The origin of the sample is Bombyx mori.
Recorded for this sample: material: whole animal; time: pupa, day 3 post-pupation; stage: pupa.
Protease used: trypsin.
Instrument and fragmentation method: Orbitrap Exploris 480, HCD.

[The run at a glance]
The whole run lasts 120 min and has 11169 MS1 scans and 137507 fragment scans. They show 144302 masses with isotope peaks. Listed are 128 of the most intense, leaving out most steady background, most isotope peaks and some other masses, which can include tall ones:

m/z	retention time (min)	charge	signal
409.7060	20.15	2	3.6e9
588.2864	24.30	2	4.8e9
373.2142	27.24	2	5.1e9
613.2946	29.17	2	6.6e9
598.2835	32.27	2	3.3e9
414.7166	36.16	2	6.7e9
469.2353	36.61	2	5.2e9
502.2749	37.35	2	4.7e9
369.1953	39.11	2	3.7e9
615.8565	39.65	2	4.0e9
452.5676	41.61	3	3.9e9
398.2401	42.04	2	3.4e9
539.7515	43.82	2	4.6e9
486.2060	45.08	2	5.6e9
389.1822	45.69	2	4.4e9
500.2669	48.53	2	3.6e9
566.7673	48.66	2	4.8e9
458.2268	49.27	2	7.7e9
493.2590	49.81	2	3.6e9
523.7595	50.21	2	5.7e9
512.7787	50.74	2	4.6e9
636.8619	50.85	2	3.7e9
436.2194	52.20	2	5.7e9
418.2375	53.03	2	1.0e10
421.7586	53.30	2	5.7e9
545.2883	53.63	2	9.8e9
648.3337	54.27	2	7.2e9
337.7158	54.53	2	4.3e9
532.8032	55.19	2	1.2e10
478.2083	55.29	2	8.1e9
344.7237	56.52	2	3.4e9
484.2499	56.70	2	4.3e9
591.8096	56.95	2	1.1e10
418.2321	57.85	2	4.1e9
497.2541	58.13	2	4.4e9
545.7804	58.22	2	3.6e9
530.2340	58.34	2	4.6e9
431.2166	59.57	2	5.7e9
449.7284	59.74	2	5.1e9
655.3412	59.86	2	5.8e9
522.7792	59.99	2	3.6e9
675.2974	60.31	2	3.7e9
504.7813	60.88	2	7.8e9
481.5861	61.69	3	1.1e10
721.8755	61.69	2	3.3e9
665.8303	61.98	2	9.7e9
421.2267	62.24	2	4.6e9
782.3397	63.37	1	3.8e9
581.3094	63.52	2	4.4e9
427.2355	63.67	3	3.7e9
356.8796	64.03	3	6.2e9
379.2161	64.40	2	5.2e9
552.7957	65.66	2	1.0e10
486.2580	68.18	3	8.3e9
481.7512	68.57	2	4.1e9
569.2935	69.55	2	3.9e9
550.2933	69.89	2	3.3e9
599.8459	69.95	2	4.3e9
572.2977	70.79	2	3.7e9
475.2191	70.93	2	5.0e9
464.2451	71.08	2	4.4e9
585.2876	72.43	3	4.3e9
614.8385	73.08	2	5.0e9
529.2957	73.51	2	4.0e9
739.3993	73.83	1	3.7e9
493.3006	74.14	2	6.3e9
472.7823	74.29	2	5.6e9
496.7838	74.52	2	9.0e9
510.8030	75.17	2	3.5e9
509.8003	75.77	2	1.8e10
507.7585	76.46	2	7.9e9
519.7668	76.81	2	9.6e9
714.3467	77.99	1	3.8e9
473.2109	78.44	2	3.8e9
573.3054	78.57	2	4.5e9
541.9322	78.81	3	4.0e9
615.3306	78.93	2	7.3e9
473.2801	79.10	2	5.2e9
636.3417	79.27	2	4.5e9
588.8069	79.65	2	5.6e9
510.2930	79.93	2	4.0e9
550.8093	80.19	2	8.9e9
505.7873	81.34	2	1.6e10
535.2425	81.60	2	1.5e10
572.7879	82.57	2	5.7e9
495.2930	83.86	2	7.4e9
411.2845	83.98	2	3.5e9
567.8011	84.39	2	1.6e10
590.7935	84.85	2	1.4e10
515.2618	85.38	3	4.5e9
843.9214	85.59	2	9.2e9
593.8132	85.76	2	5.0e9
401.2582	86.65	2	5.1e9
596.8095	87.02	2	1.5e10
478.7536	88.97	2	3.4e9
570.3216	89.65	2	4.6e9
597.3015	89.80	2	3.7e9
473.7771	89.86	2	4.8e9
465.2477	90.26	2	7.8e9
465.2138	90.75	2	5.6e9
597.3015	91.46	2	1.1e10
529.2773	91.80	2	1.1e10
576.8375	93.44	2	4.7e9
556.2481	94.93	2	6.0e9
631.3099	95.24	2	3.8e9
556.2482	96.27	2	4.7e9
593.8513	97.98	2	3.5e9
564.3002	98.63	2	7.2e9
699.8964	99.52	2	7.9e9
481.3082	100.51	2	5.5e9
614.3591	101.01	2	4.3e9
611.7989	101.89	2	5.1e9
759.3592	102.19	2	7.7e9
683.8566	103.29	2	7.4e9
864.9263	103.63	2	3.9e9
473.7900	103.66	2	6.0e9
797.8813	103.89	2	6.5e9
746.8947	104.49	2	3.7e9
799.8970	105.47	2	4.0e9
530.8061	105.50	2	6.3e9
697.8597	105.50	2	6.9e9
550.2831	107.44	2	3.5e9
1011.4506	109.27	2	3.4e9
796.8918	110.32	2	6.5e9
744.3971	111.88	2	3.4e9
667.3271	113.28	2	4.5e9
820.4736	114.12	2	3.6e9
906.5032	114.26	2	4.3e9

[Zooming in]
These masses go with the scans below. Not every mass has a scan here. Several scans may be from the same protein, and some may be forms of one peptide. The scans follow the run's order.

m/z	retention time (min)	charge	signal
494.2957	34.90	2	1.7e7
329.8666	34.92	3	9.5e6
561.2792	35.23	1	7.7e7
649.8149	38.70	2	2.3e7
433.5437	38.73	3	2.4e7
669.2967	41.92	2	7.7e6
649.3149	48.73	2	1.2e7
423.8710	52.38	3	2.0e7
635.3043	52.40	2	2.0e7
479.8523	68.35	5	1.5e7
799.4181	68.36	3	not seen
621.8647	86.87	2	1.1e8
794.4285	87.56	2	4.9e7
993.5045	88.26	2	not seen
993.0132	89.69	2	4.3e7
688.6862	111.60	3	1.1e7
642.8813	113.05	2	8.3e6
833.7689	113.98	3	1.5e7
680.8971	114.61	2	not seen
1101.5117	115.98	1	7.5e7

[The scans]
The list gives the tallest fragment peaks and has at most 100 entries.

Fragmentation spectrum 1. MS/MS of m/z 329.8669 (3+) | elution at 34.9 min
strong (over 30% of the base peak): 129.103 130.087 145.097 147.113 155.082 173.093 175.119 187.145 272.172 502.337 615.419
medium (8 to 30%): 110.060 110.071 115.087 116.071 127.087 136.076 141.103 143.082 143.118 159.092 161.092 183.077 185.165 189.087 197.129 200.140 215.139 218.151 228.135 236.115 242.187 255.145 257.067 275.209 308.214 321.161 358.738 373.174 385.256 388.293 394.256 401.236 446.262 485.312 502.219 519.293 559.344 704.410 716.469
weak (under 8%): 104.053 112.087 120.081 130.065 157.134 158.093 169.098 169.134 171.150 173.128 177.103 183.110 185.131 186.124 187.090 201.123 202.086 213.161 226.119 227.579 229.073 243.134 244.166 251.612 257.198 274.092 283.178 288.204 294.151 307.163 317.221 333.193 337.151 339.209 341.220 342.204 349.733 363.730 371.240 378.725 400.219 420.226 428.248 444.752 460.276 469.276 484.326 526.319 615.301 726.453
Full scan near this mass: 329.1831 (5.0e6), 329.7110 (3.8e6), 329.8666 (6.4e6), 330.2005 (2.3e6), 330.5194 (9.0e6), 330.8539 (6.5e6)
First choice: EAATLNLKK 99%
From: Protein phosphatase PP2A regulatory subunit A (101741612, A0A8R2AHV8)
Fragment ions:
  147.113 y1 +K
  275.209 y2 +K
  388.293 y3 +L
  502.337 y4 +N
  615.419 y5 +L
  308.214 y5(2+)
  716.469 y6 +T
  358.738 y6(2+)
  394.256 y7(2+) +A
  373.174 b4
  129.103 y1-18
  130.087 y1-17
  257.198 y2-18
  484.326 y4-18
  485.312 y4-17
  349.733 y6-18(2+)
  385.256 y7-18(2+)
  183.077 b2-18
  173.093 a2
  341.220 int LNL
  400.219 int ATLN

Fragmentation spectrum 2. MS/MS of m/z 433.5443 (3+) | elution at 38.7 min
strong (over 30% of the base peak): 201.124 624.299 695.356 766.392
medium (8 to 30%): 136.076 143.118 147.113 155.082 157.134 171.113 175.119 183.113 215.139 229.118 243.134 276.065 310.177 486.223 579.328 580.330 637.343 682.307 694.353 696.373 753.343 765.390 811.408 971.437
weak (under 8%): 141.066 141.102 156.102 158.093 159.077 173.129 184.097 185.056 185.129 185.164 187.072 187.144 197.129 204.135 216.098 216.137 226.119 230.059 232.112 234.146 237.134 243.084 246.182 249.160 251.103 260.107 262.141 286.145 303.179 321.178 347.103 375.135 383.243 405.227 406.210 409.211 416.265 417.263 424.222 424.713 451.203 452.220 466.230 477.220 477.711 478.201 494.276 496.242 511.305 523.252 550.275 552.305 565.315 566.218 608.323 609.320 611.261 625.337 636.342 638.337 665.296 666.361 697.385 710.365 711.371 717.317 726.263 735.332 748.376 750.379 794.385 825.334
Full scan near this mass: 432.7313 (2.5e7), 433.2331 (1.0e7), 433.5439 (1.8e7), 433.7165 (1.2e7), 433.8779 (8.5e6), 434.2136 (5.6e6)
First choice: DLVC[Carbamidomethyl]DANQHVK 99%
From: Protein phosphatase PP2A regulatory subunit A (101741612, A0A8R2AHV8)
Fragment ions:
  147.113 y1 +K
  246.182 y2 +V
  383.243 y3 +H
  511.305 y4 +Q
  625.337 y5 +N
  696.373 y6 +A
  811.408 y7 +D
  406.210 y7(2+)
  971.437 y8 +C[Carbamidomethyl]
  486.223 y8(2+)
  229.118 b2 +DL
  494.276 y4-17
  608.323 y5-17
  794.385 y7-17
  477.220 y8-18(2+)
  477.711 y8-17(2+)
  310.177 b3-18
  201.124 a2
  347.103 int C[Carbamidomethyl]DA
  375.135 int VC[Carbamidomethyl]D
  451.203 int ANQH
Probably mixed in: LETGGFDK/2 at m/z 433.72, with b2 243.134, y2 262.141, y3 409.211, y4 466.230, y5 523.252, y6 624.299, y7 753.343

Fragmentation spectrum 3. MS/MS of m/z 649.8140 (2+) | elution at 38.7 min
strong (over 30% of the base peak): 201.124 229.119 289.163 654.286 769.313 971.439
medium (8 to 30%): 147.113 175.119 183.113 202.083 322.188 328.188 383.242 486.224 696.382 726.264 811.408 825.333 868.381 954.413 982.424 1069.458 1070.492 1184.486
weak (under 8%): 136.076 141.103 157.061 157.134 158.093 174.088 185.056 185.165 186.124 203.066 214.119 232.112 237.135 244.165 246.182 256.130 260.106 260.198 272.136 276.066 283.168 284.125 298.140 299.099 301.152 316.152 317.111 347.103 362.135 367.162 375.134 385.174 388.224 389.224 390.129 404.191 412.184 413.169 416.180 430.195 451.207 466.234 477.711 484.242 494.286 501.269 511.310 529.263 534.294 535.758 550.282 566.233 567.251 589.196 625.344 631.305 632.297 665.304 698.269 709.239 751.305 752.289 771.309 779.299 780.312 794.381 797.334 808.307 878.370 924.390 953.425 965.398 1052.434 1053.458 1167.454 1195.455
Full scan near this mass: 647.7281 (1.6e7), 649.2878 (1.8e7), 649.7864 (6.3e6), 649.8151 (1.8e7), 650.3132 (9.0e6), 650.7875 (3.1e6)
Same neutral mass as scan 2, in a different charge state and at about the same time. Recurring here: that scan's y1, y2, y3, y5, y6, y7, y8 and y8(2+).
First choice: DLVC[Carbamidomethyl]DANQHVK 99%
From: Protein phosphatase PP2A regulatory subunit A (101741612, A0A8R2AHV8)
Fragment ions:
  147.113 y1 +K
  246.182 y2 +V
  383.242 y3 +H
  625.344 y5 +NQ
  696.382 y6 +A
  811.408 y7 +D
  971.439 y8 +C[Carbamidomethyl]
  486.224 y8(2+)
  535.758 y9(2+) +V
  229.119 b2 +DL
  328.188 b3 +V
  794.381 y7-17
  953.425 y8-18
  954.413 y8-17
  477.711 y8-17(2+)
  201.124 a2
  232.112 int VC[Carbamidomethyl]-28
  237.135 int HV
  260.106 int VC[Carbamidomethyl]
  276.066 int C[Carbamidomethyl]D
  347.103 int C[Carbamidomethyl]DA
  375.134 int VC[Carbamidomethyl]D
  451.207 int ANQH

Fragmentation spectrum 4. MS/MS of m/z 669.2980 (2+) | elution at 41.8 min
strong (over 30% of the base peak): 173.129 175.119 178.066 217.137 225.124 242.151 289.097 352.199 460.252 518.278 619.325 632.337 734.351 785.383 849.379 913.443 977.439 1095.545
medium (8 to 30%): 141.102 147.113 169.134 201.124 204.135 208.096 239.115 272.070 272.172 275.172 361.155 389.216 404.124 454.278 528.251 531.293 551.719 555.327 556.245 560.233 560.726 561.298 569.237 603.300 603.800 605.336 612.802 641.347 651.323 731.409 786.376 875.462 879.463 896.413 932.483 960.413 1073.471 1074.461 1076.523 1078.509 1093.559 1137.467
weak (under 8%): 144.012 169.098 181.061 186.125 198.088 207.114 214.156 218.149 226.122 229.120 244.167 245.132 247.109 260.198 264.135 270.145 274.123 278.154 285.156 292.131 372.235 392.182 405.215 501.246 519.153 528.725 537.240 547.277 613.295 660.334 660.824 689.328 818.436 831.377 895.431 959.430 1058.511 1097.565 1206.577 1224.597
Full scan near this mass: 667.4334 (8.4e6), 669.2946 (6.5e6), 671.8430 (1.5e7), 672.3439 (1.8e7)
First choice: SLC[Carbamidomethyl]QDDTPM[Oxidation]VR 99%
From: Protein phosphatase PP2A regulatory subunit A (101741612, A0A8R2AHV8)
Fragment ions:
  175.119 y1 +R
  518.278 y4 +PM[Oxidation]V
  619.325 y5 +T
  734.351 y6 +D
  849.379 y7 +D
  977.439 y8 +Q
  1137.467 y9 +C[Carbamidomethyl]
  569.237 y9(2+)
  201.124 b2 +SL
  361.155 b3 +C[Carbamidomethyl]
  454.278 y4-64
  501.246 y4-17
  555.327 y5-64
  785.383 y7-64
  913.443 y8-64
  959.430 y8-18
  960.413 y8-17
  1073.471 y9-64
  537.240 y9-64(2+)
  560.233 y9-18(2+)
  560.726 y9-17(2+)
  173.129 a2
  404.124 int C[Carbamidomethyl]QD
  519.153 int C[Carbamidomethyl]QDD

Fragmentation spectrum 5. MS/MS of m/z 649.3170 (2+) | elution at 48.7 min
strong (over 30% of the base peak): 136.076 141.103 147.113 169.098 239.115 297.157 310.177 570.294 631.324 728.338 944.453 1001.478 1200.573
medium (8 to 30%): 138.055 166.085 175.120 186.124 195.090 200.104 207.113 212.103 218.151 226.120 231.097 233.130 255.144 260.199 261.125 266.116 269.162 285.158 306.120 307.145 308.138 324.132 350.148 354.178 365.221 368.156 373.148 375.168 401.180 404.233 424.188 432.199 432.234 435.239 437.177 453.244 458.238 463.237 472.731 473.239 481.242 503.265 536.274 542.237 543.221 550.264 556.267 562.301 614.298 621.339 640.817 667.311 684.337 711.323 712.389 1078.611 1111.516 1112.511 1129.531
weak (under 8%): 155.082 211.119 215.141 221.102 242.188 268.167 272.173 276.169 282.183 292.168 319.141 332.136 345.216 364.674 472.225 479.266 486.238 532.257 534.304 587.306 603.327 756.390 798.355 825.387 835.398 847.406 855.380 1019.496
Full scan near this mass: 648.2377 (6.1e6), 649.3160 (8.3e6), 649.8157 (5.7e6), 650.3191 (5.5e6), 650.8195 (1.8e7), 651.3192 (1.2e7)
First choice: PAQGPYNPYYK 99%
From: Uncharacterized protein (101738895, A0A8R2APU8)
Fragment ions:
  147.113 y1 +K
  310.177 y2 +Y
  473.239 y3 +Y
  570.294 y4 +P
  684.337 y5 +N
  847.406 y6 +Y
  944.453 y7 +P
  472.731 y7(2+)
  1001.478 y8 +G
  1129.531 y9 +Q
  1200.573 y10 +A
  169.098 b2 +PA
  297.157 b3 +Q
  354.178 b4 +G
  614.298 b6 +PY
  728.338 b7 +N
  825.387 b8 +P
  292.168 y2-18
  667.311 y5-17
  1112.511 y9-17
  141.103 a2
  269.162 a3
  155.082 int GP
  200.104 int AQ
  212.103 int NP
  233.130 int PY-28
  261.125 int PY
  375.168 int PYN
  424.188 int PYY
  136.076 imm Y

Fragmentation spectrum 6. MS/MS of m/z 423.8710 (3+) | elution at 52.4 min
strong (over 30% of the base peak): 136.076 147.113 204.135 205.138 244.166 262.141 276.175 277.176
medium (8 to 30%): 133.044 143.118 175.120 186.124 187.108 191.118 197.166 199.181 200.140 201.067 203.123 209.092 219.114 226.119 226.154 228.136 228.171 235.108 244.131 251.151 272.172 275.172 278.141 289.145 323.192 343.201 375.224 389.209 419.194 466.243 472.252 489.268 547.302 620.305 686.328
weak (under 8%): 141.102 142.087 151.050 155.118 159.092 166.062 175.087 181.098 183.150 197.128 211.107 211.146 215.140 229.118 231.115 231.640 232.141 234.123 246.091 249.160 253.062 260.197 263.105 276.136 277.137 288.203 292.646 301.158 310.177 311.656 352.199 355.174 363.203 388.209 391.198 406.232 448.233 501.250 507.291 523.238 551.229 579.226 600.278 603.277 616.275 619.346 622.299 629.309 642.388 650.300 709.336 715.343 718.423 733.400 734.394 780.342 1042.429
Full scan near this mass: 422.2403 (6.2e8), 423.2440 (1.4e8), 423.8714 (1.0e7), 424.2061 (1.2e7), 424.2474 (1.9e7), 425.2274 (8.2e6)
First choice: VKDFC[Carbamidomethyl]MNLDK 99%
From: Protein phosphatase PP2A regulatory subunit A (101741612, A0A8R2AHV8)
Fragment ions:
  147.113 y1 +K
  262.141 y2 +D
  375.224 y3 +L
  489.268 y4 +N
  620.305 y5 +M
  780.342 y6 +C[Carbamidomethyl]
  1042.429 y8 +DF
  228.171 b2 +VK
  343.201 b3 +D
  650.300 b5 +FC[Carbamidomethyl]
  244.131 y2-18
  603.277 y5-17
  211.146 b2-17
  472.252 b4-18
  133.044 imm C(cam)
Probably mixed in: IHTNYGIIDPK/3 at m/z 424.23, with y2 244.166, b2 251.151, b3 352.199, b4 466.243, b5 629.309, y6 642.388, b6 686.328

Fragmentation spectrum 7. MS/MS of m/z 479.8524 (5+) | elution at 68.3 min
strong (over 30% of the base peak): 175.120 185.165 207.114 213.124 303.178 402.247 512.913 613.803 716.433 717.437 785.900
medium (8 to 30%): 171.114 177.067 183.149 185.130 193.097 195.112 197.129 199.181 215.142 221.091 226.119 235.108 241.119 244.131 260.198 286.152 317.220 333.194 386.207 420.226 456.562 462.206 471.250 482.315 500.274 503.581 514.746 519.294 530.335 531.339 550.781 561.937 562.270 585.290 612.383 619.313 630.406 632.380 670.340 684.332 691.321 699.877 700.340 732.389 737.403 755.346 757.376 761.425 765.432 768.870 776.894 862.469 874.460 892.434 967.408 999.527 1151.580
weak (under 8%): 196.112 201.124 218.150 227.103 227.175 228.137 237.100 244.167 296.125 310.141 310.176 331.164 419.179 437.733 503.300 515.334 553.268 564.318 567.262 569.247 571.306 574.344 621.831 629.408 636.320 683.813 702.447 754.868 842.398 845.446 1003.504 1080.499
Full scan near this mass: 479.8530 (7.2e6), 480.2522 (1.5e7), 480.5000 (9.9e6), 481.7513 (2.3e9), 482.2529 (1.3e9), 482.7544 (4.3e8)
First choice: AVAEHHSPQALEEHFVPLVQR isolated at M+1 99%
From: Protein phosphatase PP2A regulatory subunit A (101741612, A0A8R2AHV8)
Fragment ions:
  175.120 y1 +R
  303.178 y2 +Q
  402.247 y3 +V
  515.334 y4 +L
  612.383 y5 +P
  171.114 b2 +AV
  514.746 b10(2+)
  700.340 b13(2+) +LEE
  768.870 b14(2+) +H
  512.913 b14(3+)
  842.398 b15(2+) +F
  561.937 b15(3+)
  286.152 y2-17
  691.321 b13-18(2+)
  562.270 b15(3+) M+1

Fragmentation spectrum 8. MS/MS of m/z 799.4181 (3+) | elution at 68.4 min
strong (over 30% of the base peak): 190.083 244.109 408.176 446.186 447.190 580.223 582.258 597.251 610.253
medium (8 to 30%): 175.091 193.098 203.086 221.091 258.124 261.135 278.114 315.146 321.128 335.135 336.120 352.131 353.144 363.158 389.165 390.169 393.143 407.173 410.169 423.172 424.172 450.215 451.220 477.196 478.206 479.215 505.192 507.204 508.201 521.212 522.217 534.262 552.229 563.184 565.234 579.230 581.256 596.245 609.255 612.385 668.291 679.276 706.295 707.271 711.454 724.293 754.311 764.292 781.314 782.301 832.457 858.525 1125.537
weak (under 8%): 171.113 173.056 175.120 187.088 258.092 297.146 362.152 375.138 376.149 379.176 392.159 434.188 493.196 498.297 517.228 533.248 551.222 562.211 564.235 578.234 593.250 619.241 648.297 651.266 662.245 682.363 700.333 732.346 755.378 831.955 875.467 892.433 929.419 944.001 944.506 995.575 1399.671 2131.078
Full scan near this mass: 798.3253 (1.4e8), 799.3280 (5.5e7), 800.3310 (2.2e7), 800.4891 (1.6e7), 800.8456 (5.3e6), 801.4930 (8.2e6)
First choice: AVAEHHSPQALEEHFVPLVQR isolated at M+2 90%
From: Protein phosphatase PP2A regulatory subunit A (101741612, A0A8R2AHV8)
Fragment ions:
  175.120 y1 +R
  612.385 y5
  711.454 y6 +V
  858.525 y7 +F
  995.575 y8 +H
  498.297 y8(2+)
  831.955 y14(2+)
  875.467 y15(2+) +S
  944.001 y16(2+) +H
  171.113 b2 +AV
  732.346 b7
  1399.671 b13
  700.333 b13(2+)
  832.457 y14(2+) M+1
  944.506 y16(2+) M+1

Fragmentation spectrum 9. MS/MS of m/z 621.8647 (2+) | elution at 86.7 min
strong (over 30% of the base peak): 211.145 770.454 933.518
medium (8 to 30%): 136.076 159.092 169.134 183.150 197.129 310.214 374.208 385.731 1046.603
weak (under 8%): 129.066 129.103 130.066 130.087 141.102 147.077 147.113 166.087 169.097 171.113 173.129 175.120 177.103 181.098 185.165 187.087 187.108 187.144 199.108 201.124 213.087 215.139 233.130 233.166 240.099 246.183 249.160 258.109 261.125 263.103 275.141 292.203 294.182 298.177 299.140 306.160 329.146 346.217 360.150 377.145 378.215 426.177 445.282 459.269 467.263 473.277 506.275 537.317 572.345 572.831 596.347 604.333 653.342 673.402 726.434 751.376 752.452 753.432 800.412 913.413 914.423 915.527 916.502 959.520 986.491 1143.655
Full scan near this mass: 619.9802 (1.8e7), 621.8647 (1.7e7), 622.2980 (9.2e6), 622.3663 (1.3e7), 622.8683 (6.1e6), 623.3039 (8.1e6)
First choice: VPLYPTIGNIR 99%
From: Uncharacterized protein (101738895, A0A8R2APU8)
Fragment ions:
  175.120 y1 +R
  459.269 y4 +GNI
  673.402 y6 +TI
  770.454 y7 +P
  385.731 y7(2+)
  933.518 y8 +Y
  467.263 y8(2+)
  1046.603 y9 +L
  1143.655 y10 +P
  197.129 b2 +VP
  310.214 b3 +L
  473.277 b4 +Y
  753.432 y7-17
  292.203 b3-18
  169.134 a2
  445.282 a4
  171.113 int IG
  181.098 int PT-18
  183.150 int PL-28
  187.144 int TI-28
  199.108 int PT
  211.145 int PL
  215.139 int TI
  233.130 int YP-28
  261.125 int YP
  374.208 int PLY
  136.076 imm Y

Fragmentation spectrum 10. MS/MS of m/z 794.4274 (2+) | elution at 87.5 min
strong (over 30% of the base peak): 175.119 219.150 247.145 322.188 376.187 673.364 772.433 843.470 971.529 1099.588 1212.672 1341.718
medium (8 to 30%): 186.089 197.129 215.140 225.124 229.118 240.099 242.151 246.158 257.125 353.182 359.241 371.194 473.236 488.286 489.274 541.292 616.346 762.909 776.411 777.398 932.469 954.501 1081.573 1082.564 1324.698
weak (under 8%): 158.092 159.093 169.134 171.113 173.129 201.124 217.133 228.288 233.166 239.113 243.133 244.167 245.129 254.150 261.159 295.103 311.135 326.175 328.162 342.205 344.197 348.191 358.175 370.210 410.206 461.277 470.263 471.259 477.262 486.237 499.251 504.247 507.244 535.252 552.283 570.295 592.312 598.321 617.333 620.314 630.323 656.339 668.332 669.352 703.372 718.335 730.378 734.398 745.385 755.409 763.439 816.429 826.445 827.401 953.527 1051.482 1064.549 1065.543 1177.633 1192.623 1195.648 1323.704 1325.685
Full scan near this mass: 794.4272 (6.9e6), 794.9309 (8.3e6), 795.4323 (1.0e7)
First choice: FVELQQAVGQELAR 99%
From: a variant or close relative of Protein phosphatase PP2A regulatory subunit A (101741612, A0A8R2AHV8)
Fragment ions:
  175.119 y1 +R
  246.158 y2 +A
  359.241 y3 +L
  488.286 y4 +E
  616.346 y5 +Q
  673.364 y6 +G
  772.433 y7 +V
  843.470 y8 +A
  971.529 y9 +Q
  1099.588 y10 +Q
  1212.672 y11 +L
  1341.718 y12 +E
  247.145 b2 +FV
  376.187 b3 +E
  489.274 b4 +L
  617.333 b5 +Q
  745.385 b6 +Q
  816.429 b7 +A
  158.092 y1-17
  656.339 y6-17
  755.409 y7-17
  826.445 y8-17
  953.527 y9-18
  477.262 y9-18(2+)
  1081.573 y10-18
  541.292 y10-18(2+)
  1195.648 y11-17
  1323.704 y12-18
  358.175 b3-18
  471.259 b4-18
  954.501 b9-18
  1082.564 b10-18
  1324.698 b12-18
  1325.685 b12-17
  219.150 a2
  348.191 a3
  461.277 a4
  171.113 int AV
  186.089 int GQ
  201.124 int VE-28
  215.140 int EL-28
  225.124 int EL-18
  229.118 int VE
  242.151 int LQ
  243.133 int EL
  257.125 int QQ
  328.162 int QQA
  342.205 int VEL
  353.182 int ELQ-18
  370.210 int LQQ
  371.194 int ELQ
  470.263 int VELQ
  499.251 int ELQQ

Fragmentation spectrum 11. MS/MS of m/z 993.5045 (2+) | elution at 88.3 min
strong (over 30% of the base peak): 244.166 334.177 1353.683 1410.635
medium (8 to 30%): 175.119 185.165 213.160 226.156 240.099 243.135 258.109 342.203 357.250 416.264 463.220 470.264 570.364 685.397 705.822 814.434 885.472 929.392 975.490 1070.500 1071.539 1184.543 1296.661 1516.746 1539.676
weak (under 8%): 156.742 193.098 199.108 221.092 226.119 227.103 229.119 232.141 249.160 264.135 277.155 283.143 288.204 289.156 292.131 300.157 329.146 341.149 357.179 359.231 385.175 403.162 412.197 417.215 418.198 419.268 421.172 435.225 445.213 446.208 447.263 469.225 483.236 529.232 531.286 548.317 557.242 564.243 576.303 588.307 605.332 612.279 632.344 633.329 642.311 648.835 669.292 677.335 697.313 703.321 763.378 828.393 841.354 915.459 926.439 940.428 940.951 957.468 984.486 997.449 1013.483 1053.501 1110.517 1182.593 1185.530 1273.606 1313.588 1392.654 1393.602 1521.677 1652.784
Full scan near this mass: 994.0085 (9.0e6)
First choice: LVEQYGPQWAEN[Deamidated]NVIPK 95%
From: Protein phosphatase PP2A regulatory subunit A (101741612, A0A8R2AHV8)
Fragment ions:
  244.166 y2 +PK
  357.250 y3 +I
  570.364 y5 +NV
  685.397 y6 +N[Deamidated]
  814.434 y7 +E
  885.472 y8 +A
  1071.539 y9 +W
  1296.661 y11 +PQ
  648.835 y11(2+)
  1353.683 y12 +G
  1516.746 y13 +Y
  213.160 b2 +LV
  342.203 b3 +E
  470.264 b4 +Q
  633.329 b5 +Y
  915.459 b8 +GPQ
  226.156 y2-18
  1182.593 y10-17
  185.165 a2
  605.332 a5
  283.143 int GPQ
  329.146 int N[Deamidated]NV
  357.179 int VEQ
  403.162 int EQY-18
  412.197 int PQW
  421.172 int EQY
  483.236 int PQWA
  612.279 int PQWAE

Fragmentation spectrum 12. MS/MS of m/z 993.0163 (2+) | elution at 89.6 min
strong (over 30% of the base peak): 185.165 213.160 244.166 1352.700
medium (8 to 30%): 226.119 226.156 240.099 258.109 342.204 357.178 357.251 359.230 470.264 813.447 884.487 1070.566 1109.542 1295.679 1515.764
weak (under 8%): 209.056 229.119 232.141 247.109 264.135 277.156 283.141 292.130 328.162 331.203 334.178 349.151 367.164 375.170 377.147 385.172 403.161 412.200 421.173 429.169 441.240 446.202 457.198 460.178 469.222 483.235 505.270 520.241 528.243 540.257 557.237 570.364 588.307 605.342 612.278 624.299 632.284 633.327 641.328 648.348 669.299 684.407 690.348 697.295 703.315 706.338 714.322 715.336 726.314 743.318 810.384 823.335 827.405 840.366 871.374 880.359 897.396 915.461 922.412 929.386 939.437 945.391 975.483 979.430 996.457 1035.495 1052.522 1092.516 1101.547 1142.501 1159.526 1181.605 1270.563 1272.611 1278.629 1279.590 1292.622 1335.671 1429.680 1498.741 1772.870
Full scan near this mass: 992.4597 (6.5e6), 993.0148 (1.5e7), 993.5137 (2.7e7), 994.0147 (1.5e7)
Relative to scan 11, this peptide measures about 0.98 Da lighter. Recurring here: that scan's b2, b3, b4, b5, b8, y2, y3 and y5. Shifted by that mass: scan 11's y6 to 684.407, y7 to 813.447, y8 to 884.487, y9 to 1070.566, y11 to 1295.679.
First choice: LVEQYGPQWAENNVIPK 99%
From: Protein phosphatase PP2A regulatory subunit A (101741612, A0A8R2AHV8)
Fragment ions:
  244.166 y2 +PK
  357.251 y3 +I
  570.364 y5 +NV
  684.407 y6 +N
  813.447 y7 +E
  884.487 y8 +A
  1070.566 y9 +W
  1295.679 y11 +PQ
  648.348 y11(2+)
  1352.700 y12 +G
  1515.764 y13 +Y
  1772.870 y15 +EQ
  213.160 b2 +LV
  342.204 b3 +E
  470.264 b4 +Q
  633.327 b5 +Y
  690.348 b6 +G
  915.461 b8 +PQ
  1101.547 b9 +W
  226.156 y2-18
  1181.605 y10-17
  1335.671 y12-17
  1498.741 y13-17
  185.165 a2
  226.119 int PQ
  229.119 int VE
  240.099 int EQ-18
  258.109 int EQ
  264.135 int QY-28
  283.141 int GPQ
  292.130 int QY
  328.162 int NNV
  349.151 int QYG
  357.178 int VEQ
  403.161 int EQY-18
  412.200 int PQW
  421.173 int EQY
  446.202 int QYGP
  469.222 int GPQW
  483.235 int PQWA
  520.241 int VEQY
  612.278 int PQWAE

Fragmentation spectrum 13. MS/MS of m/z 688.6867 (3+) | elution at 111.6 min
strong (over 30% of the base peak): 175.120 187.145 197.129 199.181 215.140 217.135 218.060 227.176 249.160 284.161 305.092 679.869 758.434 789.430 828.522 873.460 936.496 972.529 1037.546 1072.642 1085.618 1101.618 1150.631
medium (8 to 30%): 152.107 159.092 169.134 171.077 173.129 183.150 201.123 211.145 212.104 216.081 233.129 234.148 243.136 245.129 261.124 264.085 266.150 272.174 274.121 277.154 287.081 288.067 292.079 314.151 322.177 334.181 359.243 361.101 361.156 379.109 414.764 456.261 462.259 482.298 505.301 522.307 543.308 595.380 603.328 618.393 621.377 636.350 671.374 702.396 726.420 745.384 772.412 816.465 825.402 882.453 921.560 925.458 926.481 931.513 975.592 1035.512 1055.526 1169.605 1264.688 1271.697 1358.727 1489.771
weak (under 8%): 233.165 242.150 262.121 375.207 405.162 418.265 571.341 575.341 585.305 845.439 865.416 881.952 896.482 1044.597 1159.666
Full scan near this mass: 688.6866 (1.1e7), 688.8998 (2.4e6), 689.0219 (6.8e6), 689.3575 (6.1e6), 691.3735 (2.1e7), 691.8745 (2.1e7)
First choice: LTSLC[Carbamidomethyl]MSWLVDHVYAIR 99%
From: Protein phosphatase PP2A regulatory subunit A (101741612, A0A8R2AHV8)
Fragment ions:
  175.120 y1 +R
  359.243 y3 +AI
  522.307 y4 +Y
  621.377 y5 +V
  758.434 y6 +H
  873.460 y7 +D
  972.529 y8 +V
  1085.618 y9 +L
  543.308 y9(2+)
  1271.697 y10 +W
  636.350 y10(2+)
  1358.727 y11 +S
  679.869 y11(2+)
  1489.771 y12 +M
  745.384 y12(2+)
  825.402 y13(2+) +C[Carbamidomethyl]
  881.952 y14(2+) +L
  925.458 y15(2+) +S
  215.140 b2 +LT
  197.129 b2-18
  284.161 b3-18
  187.145 a2
  361.101 int C[Carbamidomethyl]MS-18
  361.156 int SLC[Carbamidomethyl]
  379.109 int C[Carbamidomethyl]MS
  405.162 int LC[Carbamidomethyl]M
  159.092 imm W
  882.453 y14(2+) M+1
Probably mixed in: LYGLDQLLSEVK/2 at m/z 689.39, with b2 277.154, b3 334.181, y4 462.259, y5 575.341, y8 931.513, y9 1044.597, y10 1101.618, y11 1264.688

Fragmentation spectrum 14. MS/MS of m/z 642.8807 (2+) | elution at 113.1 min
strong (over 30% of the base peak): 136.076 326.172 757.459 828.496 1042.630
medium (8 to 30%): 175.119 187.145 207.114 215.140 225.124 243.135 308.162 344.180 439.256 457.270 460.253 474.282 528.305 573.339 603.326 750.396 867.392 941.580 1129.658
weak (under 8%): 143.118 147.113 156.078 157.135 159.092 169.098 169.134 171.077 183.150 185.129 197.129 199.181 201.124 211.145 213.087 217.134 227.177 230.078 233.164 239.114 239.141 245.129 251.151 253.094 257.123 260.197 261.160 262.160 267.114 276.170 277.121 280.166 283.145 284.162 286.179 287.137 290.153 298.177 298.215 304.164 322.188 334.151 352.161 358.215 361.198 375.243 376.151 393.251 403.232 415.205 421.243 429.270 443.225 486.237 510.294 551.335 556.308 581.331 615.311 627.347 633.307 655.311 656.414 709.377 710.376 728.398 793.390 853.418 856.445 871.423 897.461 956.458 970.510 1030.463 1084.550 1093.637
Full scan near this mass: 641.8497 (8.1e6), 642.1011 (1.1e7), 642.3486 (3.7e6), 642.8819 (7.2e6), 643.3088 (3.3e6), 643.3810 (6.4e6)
First choice: [Acetyl]-LSTIALALGVER 90%
From: Protein phosphatase PP2A regulatory subunit A (101741612, A0A8R2AHV8)
Fragment ions:
  175.119 y1 +R
  304.164 y2 +E
  403.232 y3 +V
  460.253 y4 +G
  573.339 y5 +L
  757.459 y7 +LA
  828.496 y8 +A
  941.580 y9 +I
  1042.630 y10 +T
  1129.658 y11 +S
  243.135 b2 +[Acetyl]-LS
  344.180 b3 +T
  457.270 b4 +I
  528.305 b5 +A
  287.137 y2-17
  443.225 y4-17
  556.308 y5-17
  627.347 y6-17
  225.124 b2-18
  326.172 b3-18
  439.256 b4-18
  510.294 b5-18
  215.140 a2
  429.270 a4
  157.135 int IA-28
  185.129 int IA
  286.179 int TIA
  298.215 int IAL

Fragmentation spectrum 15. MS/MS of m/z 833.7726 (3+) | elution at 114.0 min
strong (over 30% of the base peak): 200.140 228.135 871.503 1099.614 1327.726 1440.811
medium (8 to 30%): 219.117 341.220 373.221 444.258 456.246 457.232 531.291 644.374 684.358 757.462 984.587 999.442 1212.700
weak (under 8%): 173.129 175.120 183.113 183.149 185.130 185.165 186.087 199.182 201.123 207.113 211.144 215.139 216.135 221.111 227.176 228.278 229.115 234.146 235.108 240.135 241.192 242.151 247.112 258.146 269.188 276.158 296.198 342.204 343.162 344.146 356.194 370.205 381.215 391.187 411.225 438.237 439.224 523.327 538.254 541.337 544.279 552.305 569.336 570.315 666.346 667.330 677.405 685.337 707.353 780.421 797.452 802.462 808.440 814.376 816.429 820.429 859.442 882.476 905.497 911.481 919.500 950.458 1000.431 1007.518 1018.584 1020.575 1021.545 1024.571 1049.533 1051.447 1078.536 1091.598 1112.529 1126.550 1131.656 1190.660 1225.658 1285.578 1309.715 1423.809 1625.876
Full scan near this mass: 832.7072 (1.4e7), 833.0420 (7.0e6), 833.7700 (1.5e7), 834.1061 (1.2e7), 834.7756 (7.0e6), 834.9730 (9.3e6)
First choice: LAIIEHMPLLAGQLGQEFFDEK 90%
From: Protein phosphatase PP2A regulatory subunit A (101741612, A0A8R2AHV8)
Fragment ions:
  276.158 y2 +EK
  391.187 y3 +D
  538.254 y4 +F
  685.337 y5 +F
  343.162 y5(2+)
  814.376 y6 +E
  999.442 y8 +GQ
  1112.529 y9 +L
  185.130 b2 +LA
  677.405 b6
  808.440 b7 +M
  905.497 b8 +P
  1018.584 b9 +L
  1131.656 b10 +L
  258.146 y2-18

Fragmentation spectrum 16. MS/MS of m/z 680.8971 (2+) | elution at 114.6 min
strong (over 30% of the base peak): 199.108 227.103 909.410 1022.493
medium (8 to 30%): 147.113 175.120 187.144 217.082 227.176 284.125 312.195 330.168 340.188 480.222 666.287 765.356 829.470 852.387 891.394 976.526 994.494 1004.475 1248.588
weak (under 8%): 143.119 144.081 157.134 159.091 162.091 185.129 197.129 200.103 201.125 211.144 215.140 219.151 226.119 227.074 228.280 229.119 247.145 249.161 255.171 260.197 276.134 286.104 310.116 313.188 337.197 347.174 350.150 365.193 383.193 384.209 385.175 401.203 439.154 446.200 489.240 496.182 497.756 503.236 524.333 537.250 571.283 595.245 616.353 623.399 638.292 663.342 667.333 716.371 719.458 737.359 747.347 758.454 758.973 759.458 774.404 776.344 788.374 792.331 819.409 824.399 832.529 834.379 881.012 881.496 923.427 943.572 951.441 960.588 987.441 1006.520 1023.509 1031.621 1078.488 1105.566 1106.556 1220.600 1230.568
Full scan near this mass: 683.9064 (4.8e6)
First choice: TDLAQIFQALLK 90%
From: Protein phosphatase PP2A regulatory subunit A (101741612, A0A8R2AHV8)
Fragment ions:
  147.113 y1 +K
  260.197 y2 +L
  832.529 y7
  960.588 y8 +Q
  1031.621 y9 +A
  217.082 b2 +TD
  330.168 b3 +L
  401.203 b4 +A
  943.572 y8-17
  383.193 b4-18

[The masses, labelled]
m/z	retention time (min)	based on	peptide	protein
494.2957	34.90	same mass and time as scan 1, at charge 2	EAATLNLKK	Protein phosphatase PP2A regulatory subunit A (A0A8R2AHV8)
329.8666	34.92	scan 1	EAATLNLKK	Protein phosphatase PP2A regulatory subunit A (A0A8R2AHV8)
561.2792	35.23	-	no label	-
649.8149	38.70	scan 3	DLVC[Carbamidomethyl]DANQHVK	Protein phosphatase PP2A regulatory subunit A (A0A8R2AHV8)
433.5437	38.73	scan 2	DLVC[Carbamidomethyl]DANQHVK	Protein phosphatase PP2A regulatory subunit A (A0A8R2AHV8)
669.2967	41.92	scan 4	SLC[Carbamidomethyl]QDDTPM[Oxidation]VR	Protein phosphatase PP2A regulatory subunit A (A0A8R2AHV8)
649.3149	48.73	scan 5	PAQGPYNPYYK	Uncharacterized protein (A0A8R2APU8)
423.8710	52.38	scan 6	VKDFC[Carbamidomethyl]MNLDK	Protein phosphatase PP2A regulatory subunit A (A0A8R2AHV8)
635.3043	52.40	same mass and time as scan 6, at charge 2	VKDFC[Carbamidomethyl]MNLDK	Protein phosphatase PP2A regulatory subunit A (A0A8R2AHV8)
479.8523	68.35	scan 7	AVAEHHSPQALEEHFVPLVQR isolated at M+1	Protein phosphatase PP2A regulatory subunit A (A0A8R2AHV8)
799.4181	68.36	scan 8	AVAEHHSPQALEEHFVPLVQR isolated at M+2	Protein phosphatase PP2A regulatory subunit A (A0A8R2AHV8)
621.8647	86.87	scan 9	VPLYPTIGNIR	Uncharacterized protein (A0A8R2APU8)
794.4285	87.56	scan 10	FVELQQAVGQELAR	a variant or close relative of Protein phosphatase PP2A regulatory subunit A (A0A8R2AHV8)
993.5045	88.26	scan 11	LVEQYGPQWAEN[Deamidated]NVIPK	Protein phosphatase PP2A regulatory subunit A (A0A8R2AHV8)
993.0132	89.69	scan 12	LVEQYGPQWAENNVIPK	Protein phosphatase PP2A regulatory subunit A (A0A8R2AHV8)
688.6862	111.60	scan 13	LTSLC[Carbamidomethyl]MSWLVDHVYAIR	Protein phosphatase PP2A regulatory subunit A (A0A8R2AHV8)
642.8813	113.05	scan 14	[Acetyl]-LSTIALALGVER	Protein phosphatase PP2A regulatory subunit A (A0A8R2AHV8)
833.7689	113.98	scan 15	LAIIEHMPLLAGQLGQEFFDEK	Protein phosphatase PP2A regulatory subunit A (A0A8R2AHV8)
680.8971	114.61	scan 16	TDLAQIFQALLK	Protein phosphatase PP2A regulatory subunit A (A0A8R2AHV8)
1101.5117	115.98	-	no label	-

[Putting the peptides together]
- Scans 1, 2, 3, 4, 6, 7, 8, 10, 11, 12, 13, 14, 15 and 16: 11 peptides of Protein phosphatase PP2A regulatory subunit A (101741612, A0A8R2AHV8) or of its close relatives.
- Scans 5 and 9: 2 peptides of Uncharacterized protein (101738895, A0A8R2APU8). These scans cover residues 114-124 and 261-271 of its 380 residues.